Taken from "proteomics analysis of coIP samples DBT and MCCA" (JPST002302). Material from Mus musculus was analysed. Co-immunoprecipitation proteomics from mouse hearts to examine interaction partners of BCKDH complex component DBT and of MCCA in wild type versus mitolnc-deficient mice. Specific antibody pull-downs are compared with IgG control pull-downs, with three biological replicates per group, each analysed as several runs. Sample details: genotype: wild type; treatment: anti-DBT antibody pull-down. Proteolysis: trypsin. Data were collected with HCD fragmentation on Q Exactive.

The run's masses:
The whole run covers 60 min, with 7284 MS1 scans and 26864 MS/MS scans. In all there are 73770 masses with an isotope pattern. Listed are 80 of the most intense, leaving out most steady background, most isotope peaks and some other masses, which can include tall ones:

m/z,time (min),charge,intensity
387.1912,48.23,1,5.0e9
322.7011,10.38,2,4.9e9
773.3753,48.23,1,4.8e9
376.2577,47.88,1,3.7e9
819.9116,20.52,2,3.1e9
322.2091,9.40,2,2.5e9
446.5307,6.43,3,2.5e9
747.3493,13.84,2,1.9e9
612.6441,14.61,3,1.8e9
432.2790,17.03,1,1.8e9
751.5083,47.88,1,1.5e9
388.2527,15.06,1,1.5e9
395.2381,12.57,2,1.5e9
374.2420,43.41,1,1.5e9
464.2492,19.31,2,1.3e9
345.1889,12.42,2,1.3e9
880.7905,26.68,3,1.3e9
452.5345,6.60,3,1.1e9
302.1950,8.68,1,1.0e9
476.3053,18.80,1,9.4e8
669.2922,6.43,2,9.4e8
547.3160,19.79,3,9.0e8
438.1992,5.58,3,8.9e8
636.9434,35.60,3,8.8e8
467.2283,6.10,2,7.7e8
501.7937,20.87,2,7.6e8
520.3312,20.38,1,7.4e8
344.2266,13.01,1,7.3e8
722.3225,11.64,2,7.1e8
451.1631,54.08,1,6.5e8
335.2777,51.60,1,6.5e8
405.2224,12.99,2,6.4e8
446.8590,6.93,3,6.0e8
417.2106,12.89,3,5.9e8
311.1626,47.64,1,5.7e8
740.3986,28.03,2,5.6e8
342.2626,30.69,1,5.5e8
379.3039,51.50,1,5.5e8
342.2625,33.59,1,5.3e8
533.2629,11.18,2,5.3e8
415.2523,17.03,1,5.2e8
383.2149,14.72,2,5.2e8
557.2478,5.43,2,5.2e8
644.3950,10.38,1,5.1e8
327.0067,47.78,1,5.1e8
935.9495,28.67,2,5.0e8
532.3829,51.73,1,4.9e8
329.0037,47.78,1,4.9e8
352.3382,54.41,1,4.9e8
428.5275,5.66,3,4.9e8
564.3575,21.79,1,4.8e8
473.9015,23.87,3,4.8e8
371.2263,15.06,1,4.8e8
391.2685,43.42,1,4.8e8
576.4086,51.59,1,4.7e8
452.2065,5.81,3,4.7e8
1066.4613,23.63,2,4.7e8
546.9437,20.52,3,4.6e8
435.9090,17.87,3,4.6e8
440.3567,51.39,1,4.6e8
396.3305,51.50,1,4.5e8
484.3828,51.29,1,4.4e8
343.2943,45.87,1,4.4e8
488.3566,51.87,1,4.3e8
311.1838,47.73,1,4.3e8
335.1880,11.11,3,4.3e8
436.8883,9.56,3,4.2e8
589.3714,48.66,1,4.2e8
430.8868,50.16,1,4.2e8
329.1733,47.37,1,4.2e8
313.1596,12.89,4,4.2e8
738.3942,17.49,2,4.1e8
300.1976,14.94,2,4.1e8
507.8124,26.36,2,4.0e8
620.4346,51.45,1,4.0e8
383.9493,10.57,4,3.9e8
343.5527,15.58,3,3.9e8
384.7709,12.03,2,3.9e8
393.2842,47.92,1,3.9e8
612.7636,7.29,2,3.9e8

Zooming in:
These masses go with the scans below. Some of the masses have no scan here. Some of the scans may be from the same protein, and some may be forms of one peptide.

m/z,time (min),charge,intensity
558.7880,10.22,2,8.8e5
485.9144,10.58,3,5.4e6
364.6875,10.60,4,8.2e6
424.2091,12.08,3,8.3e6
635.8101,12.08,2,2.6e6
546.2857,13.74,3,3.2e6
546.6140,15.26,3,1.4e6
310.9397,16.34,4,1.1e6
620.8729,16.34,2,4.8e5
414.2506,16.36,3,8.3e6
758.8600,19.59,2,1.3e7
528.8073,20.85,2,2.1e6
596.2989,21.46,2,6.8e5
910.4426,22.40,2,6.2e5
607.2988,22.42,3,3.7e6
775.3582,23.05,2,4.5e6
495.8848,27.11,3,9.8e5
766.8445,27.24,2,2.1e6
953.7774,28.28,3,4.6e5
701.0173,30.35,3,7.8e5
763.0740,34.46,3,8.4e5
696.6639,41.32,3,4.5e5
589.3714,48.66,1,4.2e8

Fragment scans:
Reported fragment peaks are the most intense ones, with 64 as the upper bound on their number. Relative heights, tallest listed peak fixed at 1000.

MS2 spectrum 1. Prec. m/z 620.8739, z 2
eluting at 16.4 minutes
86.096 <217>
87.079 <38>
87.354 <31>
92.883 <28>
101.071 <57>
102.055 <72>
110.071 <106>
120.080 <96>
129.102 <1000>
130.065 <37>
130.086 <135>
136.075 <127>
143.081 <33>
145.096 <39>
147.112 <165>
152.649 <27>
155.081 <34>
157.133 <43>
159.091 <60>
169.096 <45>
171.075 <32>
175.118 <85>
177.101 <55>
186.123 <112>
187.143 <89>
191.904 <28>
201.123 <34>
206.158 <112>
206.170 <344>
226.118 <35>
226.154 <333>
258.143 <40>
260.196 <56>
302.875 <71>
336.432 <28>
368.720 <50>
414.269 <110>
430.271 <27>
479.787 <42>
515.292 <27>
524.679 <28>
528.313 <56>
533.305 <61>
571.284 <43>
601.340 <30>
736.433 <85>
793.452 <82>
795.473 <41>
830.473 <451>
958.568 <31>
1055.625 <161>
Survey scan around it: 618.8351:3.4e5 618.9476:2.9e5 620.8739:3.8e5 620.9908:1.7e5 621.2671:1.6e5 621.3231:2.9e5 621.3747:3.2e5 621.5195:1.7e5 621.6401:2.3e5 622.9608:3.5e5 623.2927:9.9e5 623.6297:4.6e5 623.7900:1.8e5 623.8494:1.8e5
Identified fragments: 86.10 is imm. L/I, 129.10 is y1-H2O, 130.09 is y1-NH3, 147.11 is y1, 159.09 is imm. W, 169.10 is b2-NH3, 186.12 is b2, 260.20 is y2, 479.79 is y8(2+), 515.29 is y4-H2O, 528.31 is y9(2+), 533.31 is y4, 571.28 is int(PSISW), 795.47 is b8, 830.47 is y7, 958.57 is y8, 1055.63 is y9
Candidate peptides:
1. GKPKPSISWLK 99%
From: Titin (Ttn, A2ASS6)

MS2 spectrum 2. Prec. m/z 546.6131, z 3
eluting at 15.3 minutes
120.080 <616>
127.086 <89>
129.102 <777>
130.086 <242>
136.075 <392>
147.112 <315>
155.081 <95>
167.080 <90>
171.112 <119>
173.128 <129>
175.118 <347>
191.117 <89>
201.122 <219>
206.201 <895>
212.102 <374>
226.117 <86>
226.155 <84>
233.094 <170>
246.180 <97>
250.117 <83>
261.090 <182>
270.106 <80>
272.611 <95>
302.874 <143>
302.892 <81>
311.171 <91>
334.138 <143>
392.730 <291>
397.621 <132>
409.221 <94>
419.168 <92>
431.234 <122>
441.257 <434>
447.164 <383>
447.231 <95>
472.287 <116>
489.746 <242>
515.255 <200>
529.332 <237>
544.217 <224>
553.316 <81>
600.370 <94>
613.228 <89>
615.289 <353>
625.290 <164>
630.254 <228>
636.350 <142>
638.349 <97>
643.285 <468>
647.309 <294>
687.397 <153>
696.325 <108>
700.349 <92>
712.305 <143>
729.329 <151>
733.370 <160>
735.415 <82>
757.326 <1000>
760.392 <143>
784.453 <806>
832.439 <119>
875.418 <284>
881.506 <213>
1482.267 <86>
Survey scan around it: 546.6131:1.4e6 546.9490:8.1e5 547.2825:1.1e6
Identified fragments: 129.10 is y1-H2O, 130.09 is y1-NH3, 147.11 is y1, 173.13 is y3(2+), 246.18 is y2, 272.61 is b4(2+), 311.17 is int(PVN), 392.73 is y8(2+), 419.17 is a3, 441.26 is y9(2+), 447.16 is b3, 529.33 is y5, 544.22 is b4, 600.37 is y6, 615.29 is a5, 643.29 is b5, 687.40 is y7, 729.33 is a6, 757.33 is b6, 784.45 is y8, 881.51 is y9
Candidate peptides:
1. C(+57.02)R(+0.98)EPVNPPSAPSVVK 35%
From: Titin (Ttn, A2ASS6), if the peptide is right

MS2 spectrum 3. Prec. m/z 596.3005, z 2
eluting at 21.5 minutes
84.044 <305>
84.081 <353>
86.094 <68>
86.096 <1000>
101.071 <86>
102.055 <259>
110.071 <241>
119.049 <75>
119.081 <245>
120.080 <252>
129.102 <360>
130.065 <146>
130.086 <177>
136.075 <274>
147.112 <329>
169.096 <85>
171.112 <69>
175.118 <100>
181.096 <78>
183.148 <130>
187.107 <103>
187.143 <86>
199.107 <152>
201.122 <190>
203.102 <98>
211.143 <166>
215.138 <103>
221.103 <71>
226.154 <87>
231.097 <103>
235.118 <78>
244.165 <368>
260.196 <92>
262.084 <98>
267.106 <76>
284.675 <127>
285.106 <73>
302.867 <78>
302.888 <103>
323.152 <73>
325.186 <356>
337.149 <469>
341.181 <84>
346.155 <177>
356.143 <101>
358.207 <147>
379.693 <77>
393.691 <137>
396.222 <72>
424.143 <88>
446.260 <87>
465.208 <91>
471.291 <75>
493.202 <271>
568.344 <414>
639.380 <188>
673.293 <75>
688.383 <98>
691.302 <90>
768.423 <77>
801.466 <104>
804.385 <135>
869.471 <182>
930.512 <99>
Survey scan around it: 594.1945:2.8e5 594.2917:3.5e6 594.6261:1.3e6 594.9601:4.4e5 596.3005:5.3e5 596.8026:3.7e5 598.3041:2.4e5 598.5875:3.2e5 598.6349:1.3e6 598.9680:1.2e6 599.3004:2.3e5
Identified fragments: 84.04 is imm. E-H2O, 84.08 is imm. K-NH3, 86.10 is imm. L/I, 102.06 is imm. E, 129.10 is y1-H2O, 130.09 is y1-NH3, 147.11 is y1, 260.20 is y2, 262.08 is b2, 446.26 is y4, 688.38 is y6, 801.47 is y7, 930.51 is y8
Candidate peptides:
1. TC(+57.02)EIEIGQ(+0.98)LK 80%
From: Titin (Ttn, A2ASS6), if the peptide is right

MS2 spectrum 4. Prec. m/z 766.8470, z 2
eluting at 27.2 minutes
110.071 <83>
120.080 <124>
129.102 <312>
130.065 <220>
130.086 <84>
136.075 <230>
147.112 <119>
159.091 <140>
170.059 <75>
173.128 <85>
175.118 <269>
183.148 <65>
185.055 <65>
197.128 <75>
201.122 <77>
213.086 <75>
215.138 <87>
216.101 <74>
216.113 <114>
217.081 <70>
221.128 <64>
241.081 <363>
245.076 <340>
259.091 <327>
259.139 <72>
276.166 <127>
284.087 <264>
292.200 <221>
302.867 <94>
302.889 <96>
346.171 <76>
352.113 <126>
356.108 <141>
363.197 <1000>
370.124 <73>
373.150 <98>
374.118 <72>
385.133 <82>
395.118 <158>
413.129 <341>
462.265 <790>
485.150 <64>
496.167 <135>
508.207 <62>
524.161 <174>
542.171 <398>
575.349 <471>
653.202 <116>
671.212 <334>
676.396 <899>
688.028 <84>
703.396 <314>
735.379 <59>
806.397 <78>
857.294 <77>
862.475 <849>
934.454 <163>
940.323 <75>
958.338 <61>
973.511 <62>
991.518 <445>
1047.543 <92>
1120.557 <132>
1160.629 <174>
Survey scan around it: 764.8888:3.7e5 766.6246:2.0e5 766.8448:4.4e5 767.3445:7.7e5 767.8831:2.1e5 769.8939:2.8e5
Identified fragments: 159.09 is imm. W, 175.12 is y1, 197.13 is int(TI-H2O), 215.14 is int(TI), 217.08 is int(DE-CO), 241.08 is int(EE-H2O), 245.08 is int(DE), 259.09 is int(EE), 259.14 is y2-NH3, 276.17 is y2, 284.09 is b3, 346.17 is y3-NH3, 356.11 is int(DEE-H2O), 363.20 is y3, 374.12 is int(DEE), 385.13 is a4, 395.12 is b4-H2O, 413.13 is b4, 462.27 is y4, 524.16 is b5-H2O, 542.17 is b5, 575.35 is y5, 653.20 is b6-H2O, 671.21 is b6, 676.40 is y6, 857.29 is b7, 862.48 is y7, 940.32 is b8-H2O, 958.34 is b8, 973.51 is y8-H2O, 991.52 is y8, 1120.56 is y9
Candidate peptides:
1. (-17.03)-QGDEEEWTIVSTR 99%
From: Titin (Ttn, A2ASS6)

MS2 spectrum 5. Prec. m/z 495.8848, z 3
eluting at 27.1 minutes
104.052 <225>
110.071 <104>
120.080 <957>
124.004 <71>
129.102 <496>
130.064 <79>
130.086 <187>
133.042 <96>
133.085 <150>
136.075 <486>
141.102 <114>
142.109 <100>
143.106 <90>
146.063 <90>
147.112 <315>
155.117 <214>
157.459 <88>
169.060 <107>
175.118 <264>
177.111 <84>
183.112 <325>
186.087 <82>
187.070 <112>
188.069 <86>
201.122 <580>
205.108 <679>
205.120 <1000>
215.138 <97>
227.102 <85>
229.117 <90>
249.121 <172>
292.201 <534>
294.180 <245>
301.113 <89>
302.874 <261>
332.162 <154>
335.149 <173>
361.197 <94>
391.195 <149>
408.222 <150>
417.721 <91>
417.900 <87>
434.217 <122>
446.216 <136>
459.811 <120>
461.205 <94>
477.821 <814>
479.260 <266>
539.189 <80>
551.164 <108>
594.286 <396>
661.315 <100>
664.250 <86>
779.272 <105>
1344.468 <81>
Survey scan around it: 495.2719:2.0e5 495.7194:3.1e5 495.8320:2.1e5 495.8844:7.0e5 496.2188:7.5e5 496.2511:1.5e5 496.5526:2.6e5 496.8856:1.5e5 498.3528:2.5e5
Identified fragments: 120.08 is imm. F, 129.10 is y1-H2O, 130.09 is y1-NH3, 147.11 is y1, 183.11 is b2-H2O, 201.12 is b2, 294.18 is y2, 301.11 is int(DAN), 391.20 is y3-NH3, 408.22 is y3, 479.26 is y4, 551.16 is b5, 594.29 is y5, 664.25 is b6, 779.27 is b7
Candidate peptides:
1. LSAPELDIDANFK and an iron(III) ion in place of three protons (+52.911 Da), position not fixed by the fragments 90%
From: Titin (Ttn, A2ASS6)

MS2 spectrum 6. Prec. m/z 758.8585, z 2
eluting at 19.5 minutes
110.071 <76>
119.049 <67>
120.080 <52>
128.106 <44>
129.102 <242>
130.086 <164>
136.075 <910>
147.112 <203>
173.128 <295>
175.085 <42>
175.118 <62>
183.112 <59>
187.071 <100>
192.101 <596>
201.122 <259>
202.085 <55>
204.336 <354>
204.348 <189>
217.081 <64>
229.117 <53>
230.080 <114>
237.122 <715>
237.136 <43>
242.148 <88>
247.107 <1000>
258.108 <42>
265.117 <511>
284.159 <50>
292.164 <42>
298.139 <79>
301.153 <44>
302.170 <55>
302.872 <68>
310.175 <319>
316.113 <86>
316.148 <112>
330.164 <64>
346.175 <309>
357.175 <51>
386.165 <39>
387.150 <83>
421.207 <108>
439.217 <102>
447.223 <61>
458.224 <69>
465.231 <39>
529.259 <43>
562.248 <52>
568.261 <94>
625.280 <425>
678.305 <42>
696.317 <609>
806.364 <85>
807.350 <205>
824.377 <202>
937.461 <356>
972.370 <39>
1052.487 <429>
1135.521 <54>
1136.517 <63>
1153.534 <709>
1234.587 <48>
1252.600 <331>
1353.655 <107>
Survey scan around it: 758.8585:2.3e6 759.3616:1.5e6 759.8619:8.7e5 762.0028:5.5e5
Identified fragments: 129.10 is y1-H2O, 130.09 is y1-NH3, 136.08 is imm. Y, 147.11 is y1, 173.13 is int(TV-CO), 183.11 is int(TV-H2O), 187.07 is int(GE), 201.12 is int(TV), 217.08 is int(TD), 229.12 is int(DL), 237.12 is a2, 242.15 is int(LQ), 247.11 is b2-H2O, 258.11 is int(AGE), 265.12 is b2, 284.16 is int(TVT-H2O), 292.16 is y2-H2O, 298.14 is int(VTD-H2O), 302.17 is int(TVT), 310.18 is y2, 316.11 is int(GEE), 316.15 is int(VTD), 330.16 is int(TDL), 346.18 is b3-H2O, 357.18 is int(DLQ), 386.17 is int(QAGE), 387.15 is int(AGEE), 421.21 is y3-H2O, 439.22 is y3, 447.22 is b4-H2O, 458.22 is int(TDLQ), 465.23 is b4, 562.25 is b5-H2O, 568.26 is y4, 625.28 is y5, 678.31 is y6-H2O, 696.32 is y6, 806.36 is y7-H2O, 807.35 is y7-NH3, 824.38 is y7, 937.46 is y8, 1052.49 is y9, 1135.52 is y10-H2O, 1136.52 is y10-H2O isotope, 1153.53 is y10, 1234.59 is y11-H2O, 1252.60 is y11, 1353.66 is y12
Candidate peptides:
1. YTVTDLQAGEEYK 99%
From: Titin (Ttn, A2ASS6)

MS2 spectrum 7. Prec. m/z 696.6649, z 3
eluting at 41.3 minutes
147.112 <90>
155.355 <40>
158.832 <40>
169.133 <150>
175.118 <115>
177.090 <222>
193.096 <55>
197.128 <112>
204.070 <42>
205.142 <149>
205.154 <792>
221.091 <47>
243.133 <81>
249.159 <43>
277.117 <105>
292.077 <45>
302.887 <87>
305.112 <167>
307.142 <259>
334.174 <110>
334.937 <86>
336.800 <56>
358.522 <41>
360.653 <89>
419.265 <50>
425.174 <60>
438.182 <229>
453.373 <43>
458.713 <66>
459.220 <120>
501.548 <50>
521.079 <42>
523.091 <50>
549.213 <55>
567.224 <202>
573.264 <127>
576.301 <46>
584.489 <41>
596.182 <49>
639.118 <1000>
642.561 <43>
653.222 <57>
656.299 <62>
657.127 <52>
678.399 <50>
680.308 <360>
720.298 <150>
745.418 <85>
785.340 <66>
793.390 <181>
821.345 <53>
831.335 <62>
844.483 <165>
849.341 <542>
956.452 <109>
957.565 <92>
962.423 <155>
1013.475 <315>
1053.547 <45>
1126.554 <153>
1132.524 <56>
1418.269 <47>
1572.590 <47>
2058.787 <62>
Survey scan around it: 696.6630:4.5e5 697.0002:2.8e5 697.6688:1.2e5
Identified fragments: 147.11 is y1, 169.13 is a2, 193.10 is int(GY-CO), 197.13 is b2, 221.09 is int(GY), 243.13 is int(EI), 292.08 is int(MC(+57.02)), 307.14 is y2, 334.17 is int(IGY), 438.18 is y3, 459.22 is b4, 549.21 is y4-H2O, 567.22 is y4, 573.26 is b6, 656.30 is b7-CH4SO, 680.31 is y5, 720.30 is b7, 785.34 is b8-CH4SO, 793.39 is y6, 821.35 is a8, 831.34 is b8-H2O, 849.34 is b8, 956.45 is y7, 962.42 is b9, 1013.48 is y8, 1126.55 is y9, 1132.52 is b11
Candidate peptides:
1. PVFDGGM(+15.99)EIIGYIIEMC(+57.02)K 99%
From: Titin (Ttn, A2ASS6)

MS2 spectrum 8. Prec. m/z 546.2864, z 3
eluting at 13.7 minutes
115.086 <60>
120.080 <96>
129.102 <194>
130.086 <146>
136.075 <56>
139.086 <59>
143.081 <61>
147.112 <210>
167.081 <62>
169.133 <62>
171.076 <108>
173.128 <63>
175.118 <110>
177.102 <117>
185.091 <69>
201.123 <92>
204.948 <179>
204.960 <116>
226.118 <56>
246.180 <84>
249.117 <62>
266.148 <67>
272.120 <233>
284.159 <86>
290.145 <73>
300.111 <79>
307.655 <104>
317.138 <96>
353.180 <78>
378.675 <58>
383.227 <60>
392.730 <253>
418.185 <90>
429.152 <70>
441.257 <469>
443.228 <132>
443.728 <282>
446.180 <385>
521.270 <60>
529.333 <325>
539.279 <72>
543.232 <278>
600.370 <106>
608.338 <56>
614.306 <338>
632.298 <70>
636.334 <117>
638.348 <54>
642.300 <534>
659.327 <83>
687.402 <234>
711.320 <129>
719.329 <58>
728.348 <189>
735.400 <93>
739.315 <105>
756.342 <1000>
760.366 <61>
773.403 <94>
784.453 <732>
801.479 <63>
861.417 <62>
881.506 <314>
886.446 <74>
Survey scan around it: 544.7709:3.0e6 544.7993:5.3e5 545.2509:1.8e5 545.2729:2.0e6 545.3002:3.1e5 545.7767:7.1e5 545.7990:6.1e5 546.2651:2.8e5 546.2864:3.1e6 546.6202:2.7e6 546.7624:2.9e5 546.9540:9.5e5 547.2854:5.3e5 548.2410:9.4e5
Identified fragments: 129.10 is y1-H2O, 130.09 is y1-NH3, 147.11 is y1, 167.08 is int(PS-H2O), 173.13 is y3(2+), 185.09 is int(PS), 246.18 is y2, 266.15 is int(PSV-H2O), 272.12 is b4(2+), 284.16 is int(PSV), 300.11 is b2-NH3, 317.14 is b2, 353.18 is int(PPSA), 378.68 is b6(2+), 383.23 is int(PSVV), 392.73 is y8(2+), 418.19 is a3, 429.15 is b3-NH3, 441.26 is y9(2+), 446.18 is b3, 529.33 is y5, 539.28 is int(PSAPSV), 543.23 is b4, 600.37 is y6, 614.31 is a5, 642.30 is b5, 687.40 is y7, 728.35 is a6, 739.32 is b6-NH3, 756.34 is b6, 784.45 is y8, 881.51 is y9
Candidate peptides:
1. C(+57.02)REPVNPPSAPSVVK 99%
From: Titin (Ttn, A2ASS6)

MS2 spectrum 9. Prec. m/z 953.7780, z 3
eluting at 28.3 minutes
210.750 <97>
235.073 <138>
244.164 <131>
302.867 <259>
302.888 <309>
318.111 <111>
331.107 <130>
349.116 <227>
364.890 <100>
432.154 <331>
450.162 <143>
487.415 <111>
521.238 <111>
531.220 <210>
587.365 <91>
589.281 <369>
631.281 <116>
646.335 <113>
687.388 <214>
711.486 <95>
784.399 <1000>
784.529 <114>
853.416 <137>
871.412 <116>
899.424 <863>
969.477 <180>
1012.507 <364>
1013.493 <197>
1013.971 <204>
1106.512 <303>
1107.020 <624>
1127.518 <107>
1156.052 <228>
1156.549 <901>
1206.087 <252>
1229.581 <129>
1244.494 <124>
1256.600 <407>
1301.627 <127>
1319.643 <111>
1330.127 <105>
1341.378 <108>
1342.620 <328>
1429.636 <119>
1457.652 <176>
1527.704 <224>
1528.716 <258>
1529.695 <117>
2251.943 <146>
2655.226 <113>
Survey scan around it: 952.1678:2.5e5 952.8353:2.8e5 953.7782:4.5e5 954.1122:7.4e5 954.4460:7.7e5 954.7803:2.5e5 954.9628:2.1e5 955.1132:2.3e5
Identified fragments: 331.11 is b3-H2O, 349.12 is b3, 432.15 is b4-H2O, 450.16 is b4, 531.22 is b5-H2O, 631.28 is b6-NH3, 784.40 is y6, 899.42 is y7, 1012.51 is y8, 1013.49 is y18(2+), 1106.51 is y19(2+), 1107.02 is y19(2+) isotope, 1156.05 is y20(2+), 1342.62 is y12, 1457.65 is y13
Candidate peptides:
1. NSM(+15.99)TVVWDRPTVDGGSEIN(+0.98)GYFLER 90%
From: Titin (Ttn, A2ASS6)

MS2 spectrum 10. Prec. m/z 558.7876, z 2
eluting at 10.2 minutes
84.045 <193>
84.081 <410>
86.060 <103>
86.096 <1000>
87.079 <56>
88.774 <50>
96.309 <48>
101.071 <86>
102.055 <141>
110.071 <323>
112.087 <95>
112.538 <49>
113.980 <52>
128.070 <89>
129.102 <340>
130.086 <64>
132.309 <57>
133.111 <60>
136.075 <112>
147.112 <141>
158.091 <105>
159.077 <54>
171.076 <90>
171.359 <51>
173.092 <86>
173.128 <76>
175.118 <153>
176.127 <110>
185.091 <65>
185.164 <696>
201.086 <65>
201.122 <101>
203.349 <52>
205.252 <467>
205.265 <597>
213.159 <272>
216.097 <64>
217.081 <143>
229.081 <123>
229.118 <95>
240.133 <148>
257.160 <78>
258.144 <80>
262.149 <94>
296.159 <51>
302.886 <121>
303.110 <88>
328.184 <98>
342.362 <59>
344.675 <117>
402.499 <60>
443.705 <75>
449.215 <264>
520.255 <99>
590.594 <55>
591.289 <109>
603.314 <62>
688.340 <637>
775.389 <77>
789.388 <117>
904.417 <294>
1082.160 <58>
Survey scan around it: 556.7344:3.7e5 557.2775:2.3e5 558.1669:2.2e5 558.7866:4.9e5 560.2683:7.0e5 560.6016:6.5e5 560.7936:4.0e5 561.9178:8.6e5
Identified fragments: 84.05 is imm. Q-NH3, 84.08 is imm. K-NH3, 86.10 is imm. L/I, 101.07 is imm. Q, 129.10 is y1-H2O, 130.09 is y1-NH3, 147.11 is y1, 185.16 is a2, 201.12 is int(LD-CO), 213.16 is b2, 217.08 is int(DT), 229.12 is int(LD), 240.13 is int(PAA), 257.16 is y2-H2O, 258.14 is y2-NH3, 303.11 is int(C(+71.04)Q), 328.18 is b3, 344.68 is y6(2+), 443.71 is y8-H2O(2+), 449.22 is y3, 520.26 is y4, 591.29 is y5, 688.34 is y6, 789.39 is y7, 904.42 is y8
Candidate peptides:
1. VLDTPAAC(+71.04)QK 75%
From: Titin (Ttn, A2ASS6), if the peptide is right

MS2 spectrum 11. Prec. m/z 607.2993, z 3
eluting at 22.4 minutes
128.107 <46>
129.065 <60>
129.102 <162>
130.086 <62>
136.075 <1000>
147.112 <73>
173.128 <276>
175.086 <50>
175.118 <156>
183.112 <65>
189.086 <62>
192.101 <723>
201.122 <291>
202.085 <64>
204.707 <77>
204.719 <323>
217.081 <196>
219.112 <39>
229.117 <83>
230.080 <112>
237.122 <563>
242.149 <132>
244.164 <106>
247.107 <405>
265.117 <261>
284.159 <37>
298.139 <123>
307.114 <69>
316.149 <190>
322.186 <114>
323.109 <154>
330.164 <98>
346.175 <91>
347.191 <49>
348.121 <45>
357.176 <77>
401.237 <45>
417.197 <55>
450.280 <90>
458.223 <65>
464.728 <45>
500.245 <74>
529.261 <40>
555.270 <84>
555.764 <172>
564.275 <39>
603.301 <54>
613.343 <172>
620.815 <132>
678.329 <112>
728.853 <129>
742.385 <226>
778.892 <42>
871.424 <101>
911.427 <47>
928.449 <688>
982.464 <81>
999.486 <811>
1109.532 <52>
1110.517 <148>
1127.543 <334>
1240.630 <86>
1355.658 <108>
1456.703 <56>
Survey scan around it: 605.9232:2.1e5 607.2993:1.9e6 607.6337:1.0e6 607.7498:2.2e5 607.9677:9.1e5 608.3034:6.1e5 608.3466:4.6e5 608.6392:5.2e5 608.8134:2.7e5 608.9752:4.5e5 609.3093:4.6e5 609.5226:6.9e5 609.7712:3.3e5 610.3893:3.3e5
Against scan 6, this peptide measures about 303.17 Da heavier. Shared peaks include scan 6's b2. Moved by the same mass: scan 6's y1 to 450.28 (y3 here), y2 to 613.34 (y4 here), y3 to 742.39 (y5 here), y4 to 871.42 (y6 here), y5 to 928.45 (y7 here).
Identified fragments: 129.07 is int(AG), 136.08 is imm. Y, 173.13 is int(TV-CO), 175.12 is y1, 183.11 is int(TV-H2O), 189.09 is int(TD-CO), 201.12 is int(TV), 217.08 is int(TD), 229.12 is int(DL), 237.12 is a2, 242.15 is int(LQ), 247.11 is b2-H2O, 265.12 is b2, 298.14 is int(VTD-H2O), 316.15 is int(VTD), 322.19 is y2, 330.16 is int(TDL), 346.18 is b3-H2O, 357.18 is int(DLQ), 417.20 is int(TVTD), 450.28 is y3, 458.22 is int(TDLQ), 464.73 is y7(2+), 500.25 is y8(2+), 555.27 is y9-H2O(2+), 555.76 is y9-NH3(2+), 564.28 is y9(2+), 613.34 is y4, 620.82 is y10(2+), 678.33 is y11(2+), 728.85 is y12(2+), 742.39 is y5, 871.42 is y6, 911.43 is y7-NH3, 928.45 is y7, 982.46 is y8-NH3, 999.49 is y8, 1109.53 is y9-H2O, 1110.52 is y9-NH3, 1127.54 is y9, 1240.63 is y10, 1355.66 is y11, 1456.70 is y12
Candidate peptides:
1. YTVTDLQAGEEYKFR 99%
From: Titin (Ttn, A2ASS6)

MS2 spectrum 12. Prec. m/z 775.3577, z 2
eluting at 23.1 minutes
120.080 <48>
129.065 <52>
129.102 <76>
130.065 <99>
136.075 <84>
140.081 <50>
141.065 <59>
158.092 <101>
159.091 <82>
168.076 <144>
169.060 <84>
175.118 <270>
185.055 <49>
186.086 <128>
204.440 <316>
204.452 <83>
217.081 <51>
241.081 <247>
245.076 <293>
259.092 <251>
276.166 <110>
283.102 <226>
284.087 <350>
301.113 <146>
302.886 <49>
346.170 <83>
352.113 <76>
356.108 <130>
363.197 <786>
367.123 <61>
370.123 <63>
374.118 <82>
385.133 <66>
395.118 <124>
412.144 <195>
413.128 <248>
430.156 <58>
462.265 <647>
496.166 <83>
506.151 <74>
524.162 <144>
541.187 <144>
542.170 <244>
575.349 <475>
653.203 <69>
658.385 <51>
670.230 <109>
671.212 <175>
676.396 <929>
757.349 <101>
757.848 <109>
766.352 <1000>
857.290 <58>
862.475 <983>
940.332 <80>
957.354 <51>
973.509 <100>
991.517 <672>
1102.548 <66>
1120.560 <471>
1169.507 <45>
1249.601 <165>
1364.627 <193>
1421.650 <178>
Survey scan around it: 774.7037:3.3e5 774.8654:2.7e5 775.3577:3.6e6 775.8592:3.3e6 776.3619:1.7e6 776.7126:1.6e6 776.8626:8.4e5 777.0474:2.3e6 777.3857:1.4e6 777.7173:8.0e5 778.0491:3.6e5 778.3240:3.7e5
Compared with scan 4, this peptide measures about 17.02 Da heavier. The peaks in common include scan 4's y2, y3, y4, y5, y6, y7, y8 and y9. Shifted by that mass: scan 4's b3 to 301.11, b4 to 430.16.
Identified fragments: 158.09 is a2, 159.09 is imm. W, 168.08 is b2-H2O, 169.06 is b2-NH3, 175.12 is y1, 186.09 is b2, 217.08 is int(DE-CO), 241.08 is int(EE-H2O), 245.08 is int(DE), 259.09 is int(EE), 276.17 is y2, 283.10 is b3-H2O, 284.09 is b3-NH3, 301.11 is b3, 346.17 is y3-NH3, 356.11 is int(DEE-H2O), 363.20 is y3, 374.12 is int(DEE), 412.14 is b4-H2O, 413.13 is b4-NH3, 430.16 is b4, 462.27 is y4, 541.19 is b5-H2O, 542.17 is b5-NH3, 575.35 is y5, 658.39 is y6-H2O, 670.23 is b6-H2O, 671.21 is b6-NH3, 676.40 is y6, 766.35 is p-H2O(2+), 857.29 is b7-NH3, 862.48 is y7, 957.35 is b8-H2O, 973.51 is y8-H2O, 991.52 is y8, 1102.55 is y9-H2O, 1120.56 is y9, 1169.51 is b10-H2O, 1249.60 is y10, 1364.63 is y11, 1421.65 is y12
Candidate peptides:
1. QGDEEEWTIVSTR 99%
From: Titin (Ttn, A2ASS6)

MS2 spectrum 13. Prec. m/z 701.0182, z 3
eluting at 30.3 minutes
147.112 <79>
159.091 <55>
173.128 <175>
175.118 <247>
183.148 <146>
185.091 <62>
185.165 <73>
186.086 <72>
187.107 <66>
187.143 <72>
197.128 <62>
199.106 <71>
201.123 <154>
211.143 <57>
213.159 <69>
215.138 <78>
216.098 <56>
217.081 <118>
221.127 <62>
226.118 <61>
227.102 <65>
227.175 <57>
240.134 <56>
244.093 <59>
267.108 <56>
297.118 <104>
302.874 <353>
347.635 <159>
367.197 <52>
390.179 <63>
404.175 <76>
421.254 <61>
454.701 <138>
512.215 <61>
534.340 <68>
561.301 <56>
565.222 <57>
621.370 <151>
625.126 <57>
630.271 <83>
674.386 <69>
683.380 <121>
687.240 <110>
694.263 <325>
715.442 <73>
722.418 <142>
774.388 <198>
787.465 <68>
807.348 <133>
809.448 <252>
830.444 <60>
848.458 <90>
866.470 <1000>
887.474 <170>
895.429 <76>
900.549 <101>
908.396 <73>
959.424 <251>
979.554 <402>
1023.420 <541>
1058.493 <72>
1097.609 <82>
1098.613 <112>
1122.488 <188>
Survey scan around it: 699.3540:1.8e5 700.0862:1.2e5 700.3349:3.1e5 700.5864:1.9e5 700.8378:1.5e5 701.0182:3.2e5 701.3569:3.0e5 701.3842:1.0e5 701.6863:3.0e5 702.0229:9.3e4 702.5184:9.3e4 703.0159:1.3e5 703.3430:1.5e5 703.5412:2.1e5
Identified fragments: 173.13 is int(SL-CO), 175.12 is y1, 185.17 is int(VL-CO), 187.14 is int(IT-CO), 197.13 is int(IT-H2O), 201.12 is int(SL), 213.16 is int(VL), 215.14 is int(IT), 217.08 is int(TD), 347.64 is b5(2+), 404.18 is b6(2+), 421.25 is y3, 454.70 is b7(2+), 512.22 is b8(2+), 534.34 is y4, 565.22 is b4, 621.37 is y5, 694.26 is b5, 722.42 is y6, 807.35 is b6, 809.45 is y7, 848.46 is y8-H2O, 866.47 is y8, 908.40 is b7, 959.42 is b8-CH4SO, 979.55 is y9, 1023.42 is b8, 1058.49 is b9-CH4SO, 1122.49 is b9
Candidate peptides:
1. RM(+15.99)NM(+15.99)EITDVLGSTSLFVR 99%
From: Titin (Ttn, A2ASS6)

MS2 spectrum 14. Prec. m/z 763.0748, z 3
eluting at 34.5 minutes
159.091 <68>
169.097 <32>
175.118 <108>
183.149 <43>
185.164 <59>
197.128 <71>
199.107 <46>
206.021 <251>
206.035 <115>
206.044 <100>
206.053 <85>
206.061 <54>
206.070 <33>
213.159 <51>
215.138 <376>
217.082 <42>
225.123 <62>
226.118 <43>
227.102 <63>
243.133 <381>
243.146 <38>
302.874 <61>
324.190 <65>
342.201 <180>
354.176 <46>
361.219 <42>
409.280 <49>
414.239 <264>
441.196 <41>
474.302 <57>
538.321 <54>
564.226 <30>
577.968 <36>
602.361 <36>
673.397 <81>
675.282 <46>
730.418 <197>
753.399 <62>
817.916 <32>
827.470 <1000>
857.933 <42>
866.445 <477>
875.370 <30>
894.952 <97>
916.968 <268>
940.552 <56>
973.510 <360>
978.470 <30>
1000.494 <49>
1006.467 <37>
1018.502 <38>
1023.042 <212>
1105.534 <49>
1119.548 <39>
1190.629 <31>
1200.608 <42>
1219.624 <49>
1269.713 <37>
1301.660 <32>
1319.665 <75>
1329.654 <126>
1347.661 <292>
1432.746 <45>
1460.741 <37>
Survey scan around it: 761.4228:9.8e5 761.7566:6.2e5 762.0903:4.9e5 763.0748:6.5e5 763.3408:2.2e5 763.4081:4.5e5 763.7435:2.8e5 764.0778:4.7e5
Identified fragments: 175.12 is y1, 185.16 is int(LV-CO), 199.11 is int(TP), 213.16 is int(LV), 215.14 is a2, 217.08 is int(SE), 225.12 is b2-H2O, 226.12 is int(PGA), 227.10 is int(PE), 243.13 is b2, 324.19 is b3-H2O, 342.20 is b3, 354.18 is int(PGAQ), 361.22 is y3, 414.24 is y8(2+), 474.30 is y4, 538.32 is b5-H2O, 602.36 is y5, 673.40 is y6, 730.42 is y7, 753.40 is y14(2+), 817.92 is y15(2+), 827.47 is y8, 857.93 is y16-NH3(2+), 866.45 is y16(2+), 916.97 is y17(2+), 940.55 is y9, 973.51 is y18(2+), 1000.49 is b9-H2O, 1018.50 is b9, 1023.04 is y19(2+), 1200.61 is b11-H2O, 1269.71 is y12, 1319.67 is a12, 1329.65 is b12-H2O, 1347.66 is b12, 1432.75 is a13, 1460.74 is b13
Candidate peptides:
1. ELVITPEVDLSEIPGAQISVR and a sodium ion in place of a proton (+21.982 Da), position not fixed by the fragments 90%
From: Titin (Ttn, A2ASS6)

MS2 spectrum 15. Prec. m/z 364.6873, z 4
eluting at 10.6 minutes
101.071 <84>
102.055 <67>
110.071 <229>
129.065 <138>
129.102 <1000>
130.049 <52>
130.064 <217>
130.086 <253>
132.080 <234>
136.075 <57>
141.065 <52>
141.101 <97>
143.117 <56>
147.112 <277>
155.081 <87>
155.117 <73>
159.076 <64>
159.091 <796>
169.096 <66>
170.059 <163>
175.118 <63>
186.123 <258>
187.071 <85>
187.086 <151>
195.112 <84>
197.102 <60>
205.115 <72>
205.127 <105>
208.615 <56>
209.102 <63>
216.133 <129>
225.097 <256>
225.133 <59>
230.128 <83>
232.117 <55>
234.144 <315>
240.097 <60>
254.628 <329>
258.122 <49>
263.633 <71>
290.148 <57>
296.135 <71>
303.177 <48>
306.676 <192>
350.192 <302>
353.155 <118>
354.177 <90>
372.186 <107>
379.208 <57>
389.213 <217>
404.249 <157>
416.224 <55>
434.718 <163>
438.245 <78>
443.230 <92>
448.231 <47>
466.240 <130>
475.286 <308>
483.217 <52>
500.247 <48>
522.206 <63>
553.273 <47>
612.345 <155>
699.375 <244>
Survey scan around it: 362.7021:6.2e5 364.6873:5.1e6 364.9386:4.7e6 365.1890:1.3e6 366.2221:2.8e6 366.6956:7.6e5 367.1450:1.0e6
Identified fragments: 101.07 is imm. Q, 102.06 is imm. E, 110.07 is imm. H, 129.07 is int(AG), 129.10 is y1-H2O, 130.09 is y1-NH3, 147.11 is y1, 159.08 is int(GE-CO), 159.09 is imm. W, 169.10 is b2-NH3, 186.12 is b2, 187.07 is int(GE), 197.10 is int(SH-CO), 209.10 is int(HA), 216.13 is y2-H2O, 225.10 is int(SH), 225.13 is b3-H2O, 230.13 is int(AW-CO), 234.14 is y2, 258.12 is int(AW), 296.14 is int(SHA), 306.68 is y6(2+), 350.19 is y7(2+), 353.16 is int(SHAG), 354.18 is b4-H2O, 372.19 is b4, 379.21 is int(HAGI), 404.25 is y4, 434.72 is y8-NH3(2+), 443.23 is y8(2+), 475.29 is y5, 483.22 is b5-NH3, 500.25 is b5, 553.27 is b6-H2O, 612.35 is y6, 699.38 is y7
Candidate peptides:
1. GKGEQAWSHAGISK 99%
From: Titin (Ttn, A2ASS6)

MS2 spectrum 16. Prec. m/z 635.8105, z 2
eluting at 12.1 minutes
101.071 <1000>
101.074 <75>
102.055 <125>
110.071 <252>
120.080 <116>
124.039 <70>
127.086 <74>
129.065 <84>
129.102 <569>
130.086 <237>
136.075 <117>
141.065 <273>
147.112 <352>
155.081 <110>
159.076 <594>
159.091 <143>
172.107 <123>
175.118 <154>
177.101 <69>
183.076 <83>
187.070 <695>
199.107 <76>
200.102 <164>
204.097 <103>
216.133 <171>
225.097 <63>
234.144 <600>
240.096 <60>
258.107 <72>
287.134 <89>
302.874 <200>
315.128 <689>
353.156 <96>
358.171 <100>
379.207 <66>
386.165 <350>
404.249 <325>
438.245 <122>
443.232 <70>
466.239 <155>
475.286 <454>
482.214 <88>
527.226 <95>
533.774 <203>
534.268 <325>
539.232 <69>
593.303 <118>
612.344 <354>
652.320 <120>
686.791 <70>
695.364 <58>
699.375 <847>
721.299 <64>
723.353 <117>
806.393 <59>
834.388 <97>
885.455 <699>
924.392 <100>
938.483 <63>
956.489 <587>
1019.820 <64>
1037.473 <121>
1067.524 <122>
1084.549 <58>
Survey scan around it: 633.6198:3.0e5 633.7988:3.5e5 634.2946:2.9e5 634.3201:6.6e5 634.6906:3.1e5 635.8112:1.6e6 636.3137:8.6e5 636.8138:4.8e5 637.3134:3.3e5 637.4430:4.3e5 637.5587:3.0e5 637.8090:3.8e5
Against scan 15, the neutral mass is about 185.11 Da lighter. Recurring here: that scan's y1, y2, y4, y5, y6, y7 and y8(2+). Shifted by that mass: that scan's b4 to 187.07 (b2 here), b5 to 315.13 (b3 here).
Identified fragments: 101.07 is imm. Q, 102.06 is imm. E, 110.07 is imm. H, 129.07 is int(AG), 129.10 is y1-H2O, 130.09 is y1-NH3, 147.11 is y1, 159.08 is a2, 159.09 is imm. W, 172.11 is int(QA-CO), 187.07 is b2, 200.10 is int(QA), 216.13 is y2-H2O, 225.10 is int(SH), 234.14 is y2, 240.10 is int(EQ-H2O), 258.11 is int(EQ), 287.13 is a3, 315.13 is b3, 353.16 is int(SHAG), 358.17 is a4, 379.21 is int(HAGI), 386.17 is b4, 404.25 is y4, 443.23 is y8(2+), 475.29 is y5, 482.21 is int(AWSH), 533.77 is y10-H2O(2+), 534.27 is y10-NH3(2+), 612.34 is y6, 699.38 is y7, 885.46 is y8, 924.39 is b9, 938.48 is y9-H2O, 956.49 is y9, 1037.47 is b10, 1067.52 is y10-NH3, 1084.55 is y10
Candidate peptides:
1. GEQAWSHAGISK 99%
From: Titin (Ttn, A2ASS6)

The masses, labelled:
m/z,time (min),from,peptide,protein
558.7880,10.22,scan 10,VLDTPAAC(+71.04)QK (uncertain),"Ttn, if the peptide is right"
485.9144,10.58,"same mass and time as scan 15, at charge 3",GKGEQAWSHAGISK,Ttn
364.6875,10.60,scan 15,GKGEQAWSHAGISK,Ttn
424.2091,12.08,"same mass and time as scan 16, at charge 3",GEQAWSHAGISK,Ttn
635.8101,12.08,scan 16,GEQAWSHAGISK,Ttn
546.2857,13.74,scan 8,C(+57.02)REPVNPPSAPSVVK,Ttn
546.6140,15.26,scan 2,C(+57.02)R(+0.98)EPVNPPSAPSVVK (only a guess),"Ttn, if the peptide is right"
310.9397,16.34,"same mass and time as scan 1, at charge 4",GKPKPSISWLK,Ttn
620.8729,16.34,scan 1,GKPKPSISWLK,Ttn
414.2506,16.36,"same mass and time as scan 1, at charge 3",GKPKPSISWLK,Ttn
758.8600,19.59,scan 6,YTVTDLQAGEEYK,Ttn
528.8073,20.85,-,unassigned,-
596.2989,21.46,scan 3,TC(+57.02)EIEIGQ(+0.98)LK (uncertain),"Ttn, if the peptide is right"
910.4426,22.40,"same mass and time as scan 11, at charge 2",YTVTDLQAGEEYKFR,Ttn
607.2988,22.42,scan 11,YTVTDLQAGEEYKFR,Ttn
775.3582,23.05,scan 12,QGDEEEWTIVSTR,Ttn
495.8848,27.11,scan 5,"LSAPELDIDANFK, carrying an iron(III) ion in place of three protons (+52.911 Da) at an undetermined site",Ttn
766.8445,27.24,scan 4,(-17.03)-QGDEEEWTIVSTR,Ttn
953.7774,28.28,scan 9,NSM(+15.99)TVVWDRPTVDGGSEIN(+0.98)GYFLER,Ttn
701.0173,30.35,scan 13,RM(+15.99)NM(+15.99)EITDVLGSTSLFVR,Ttn
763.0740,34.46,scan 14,"ELVITPEVDLSEIPGAQISVR, carrying a sodium ion in place of a proton (+21.982 Da) at an undetermined site",Ttn
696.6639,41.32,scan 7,PVFDGGM(+15.99)EIIGYIIEMC(+57.02)K,Ttn
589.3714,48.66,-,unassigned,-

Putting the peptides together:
- Scans 1, 4, 5, 6, 7, 8, 9, 11, 12, 13, 14, 15 and 16: 12 peptides of Titin (Ttn, A2ASS6). These scans cover residues 28869-28893, 28996-29008, 29292-29305, 29345-29365, 29378-29388, 29791-29808, 30036-30050, 30066-30083, 30102-30116 and 30141-30153 of its 35213 residues. Scans 2, 3 and 10 may belong here too.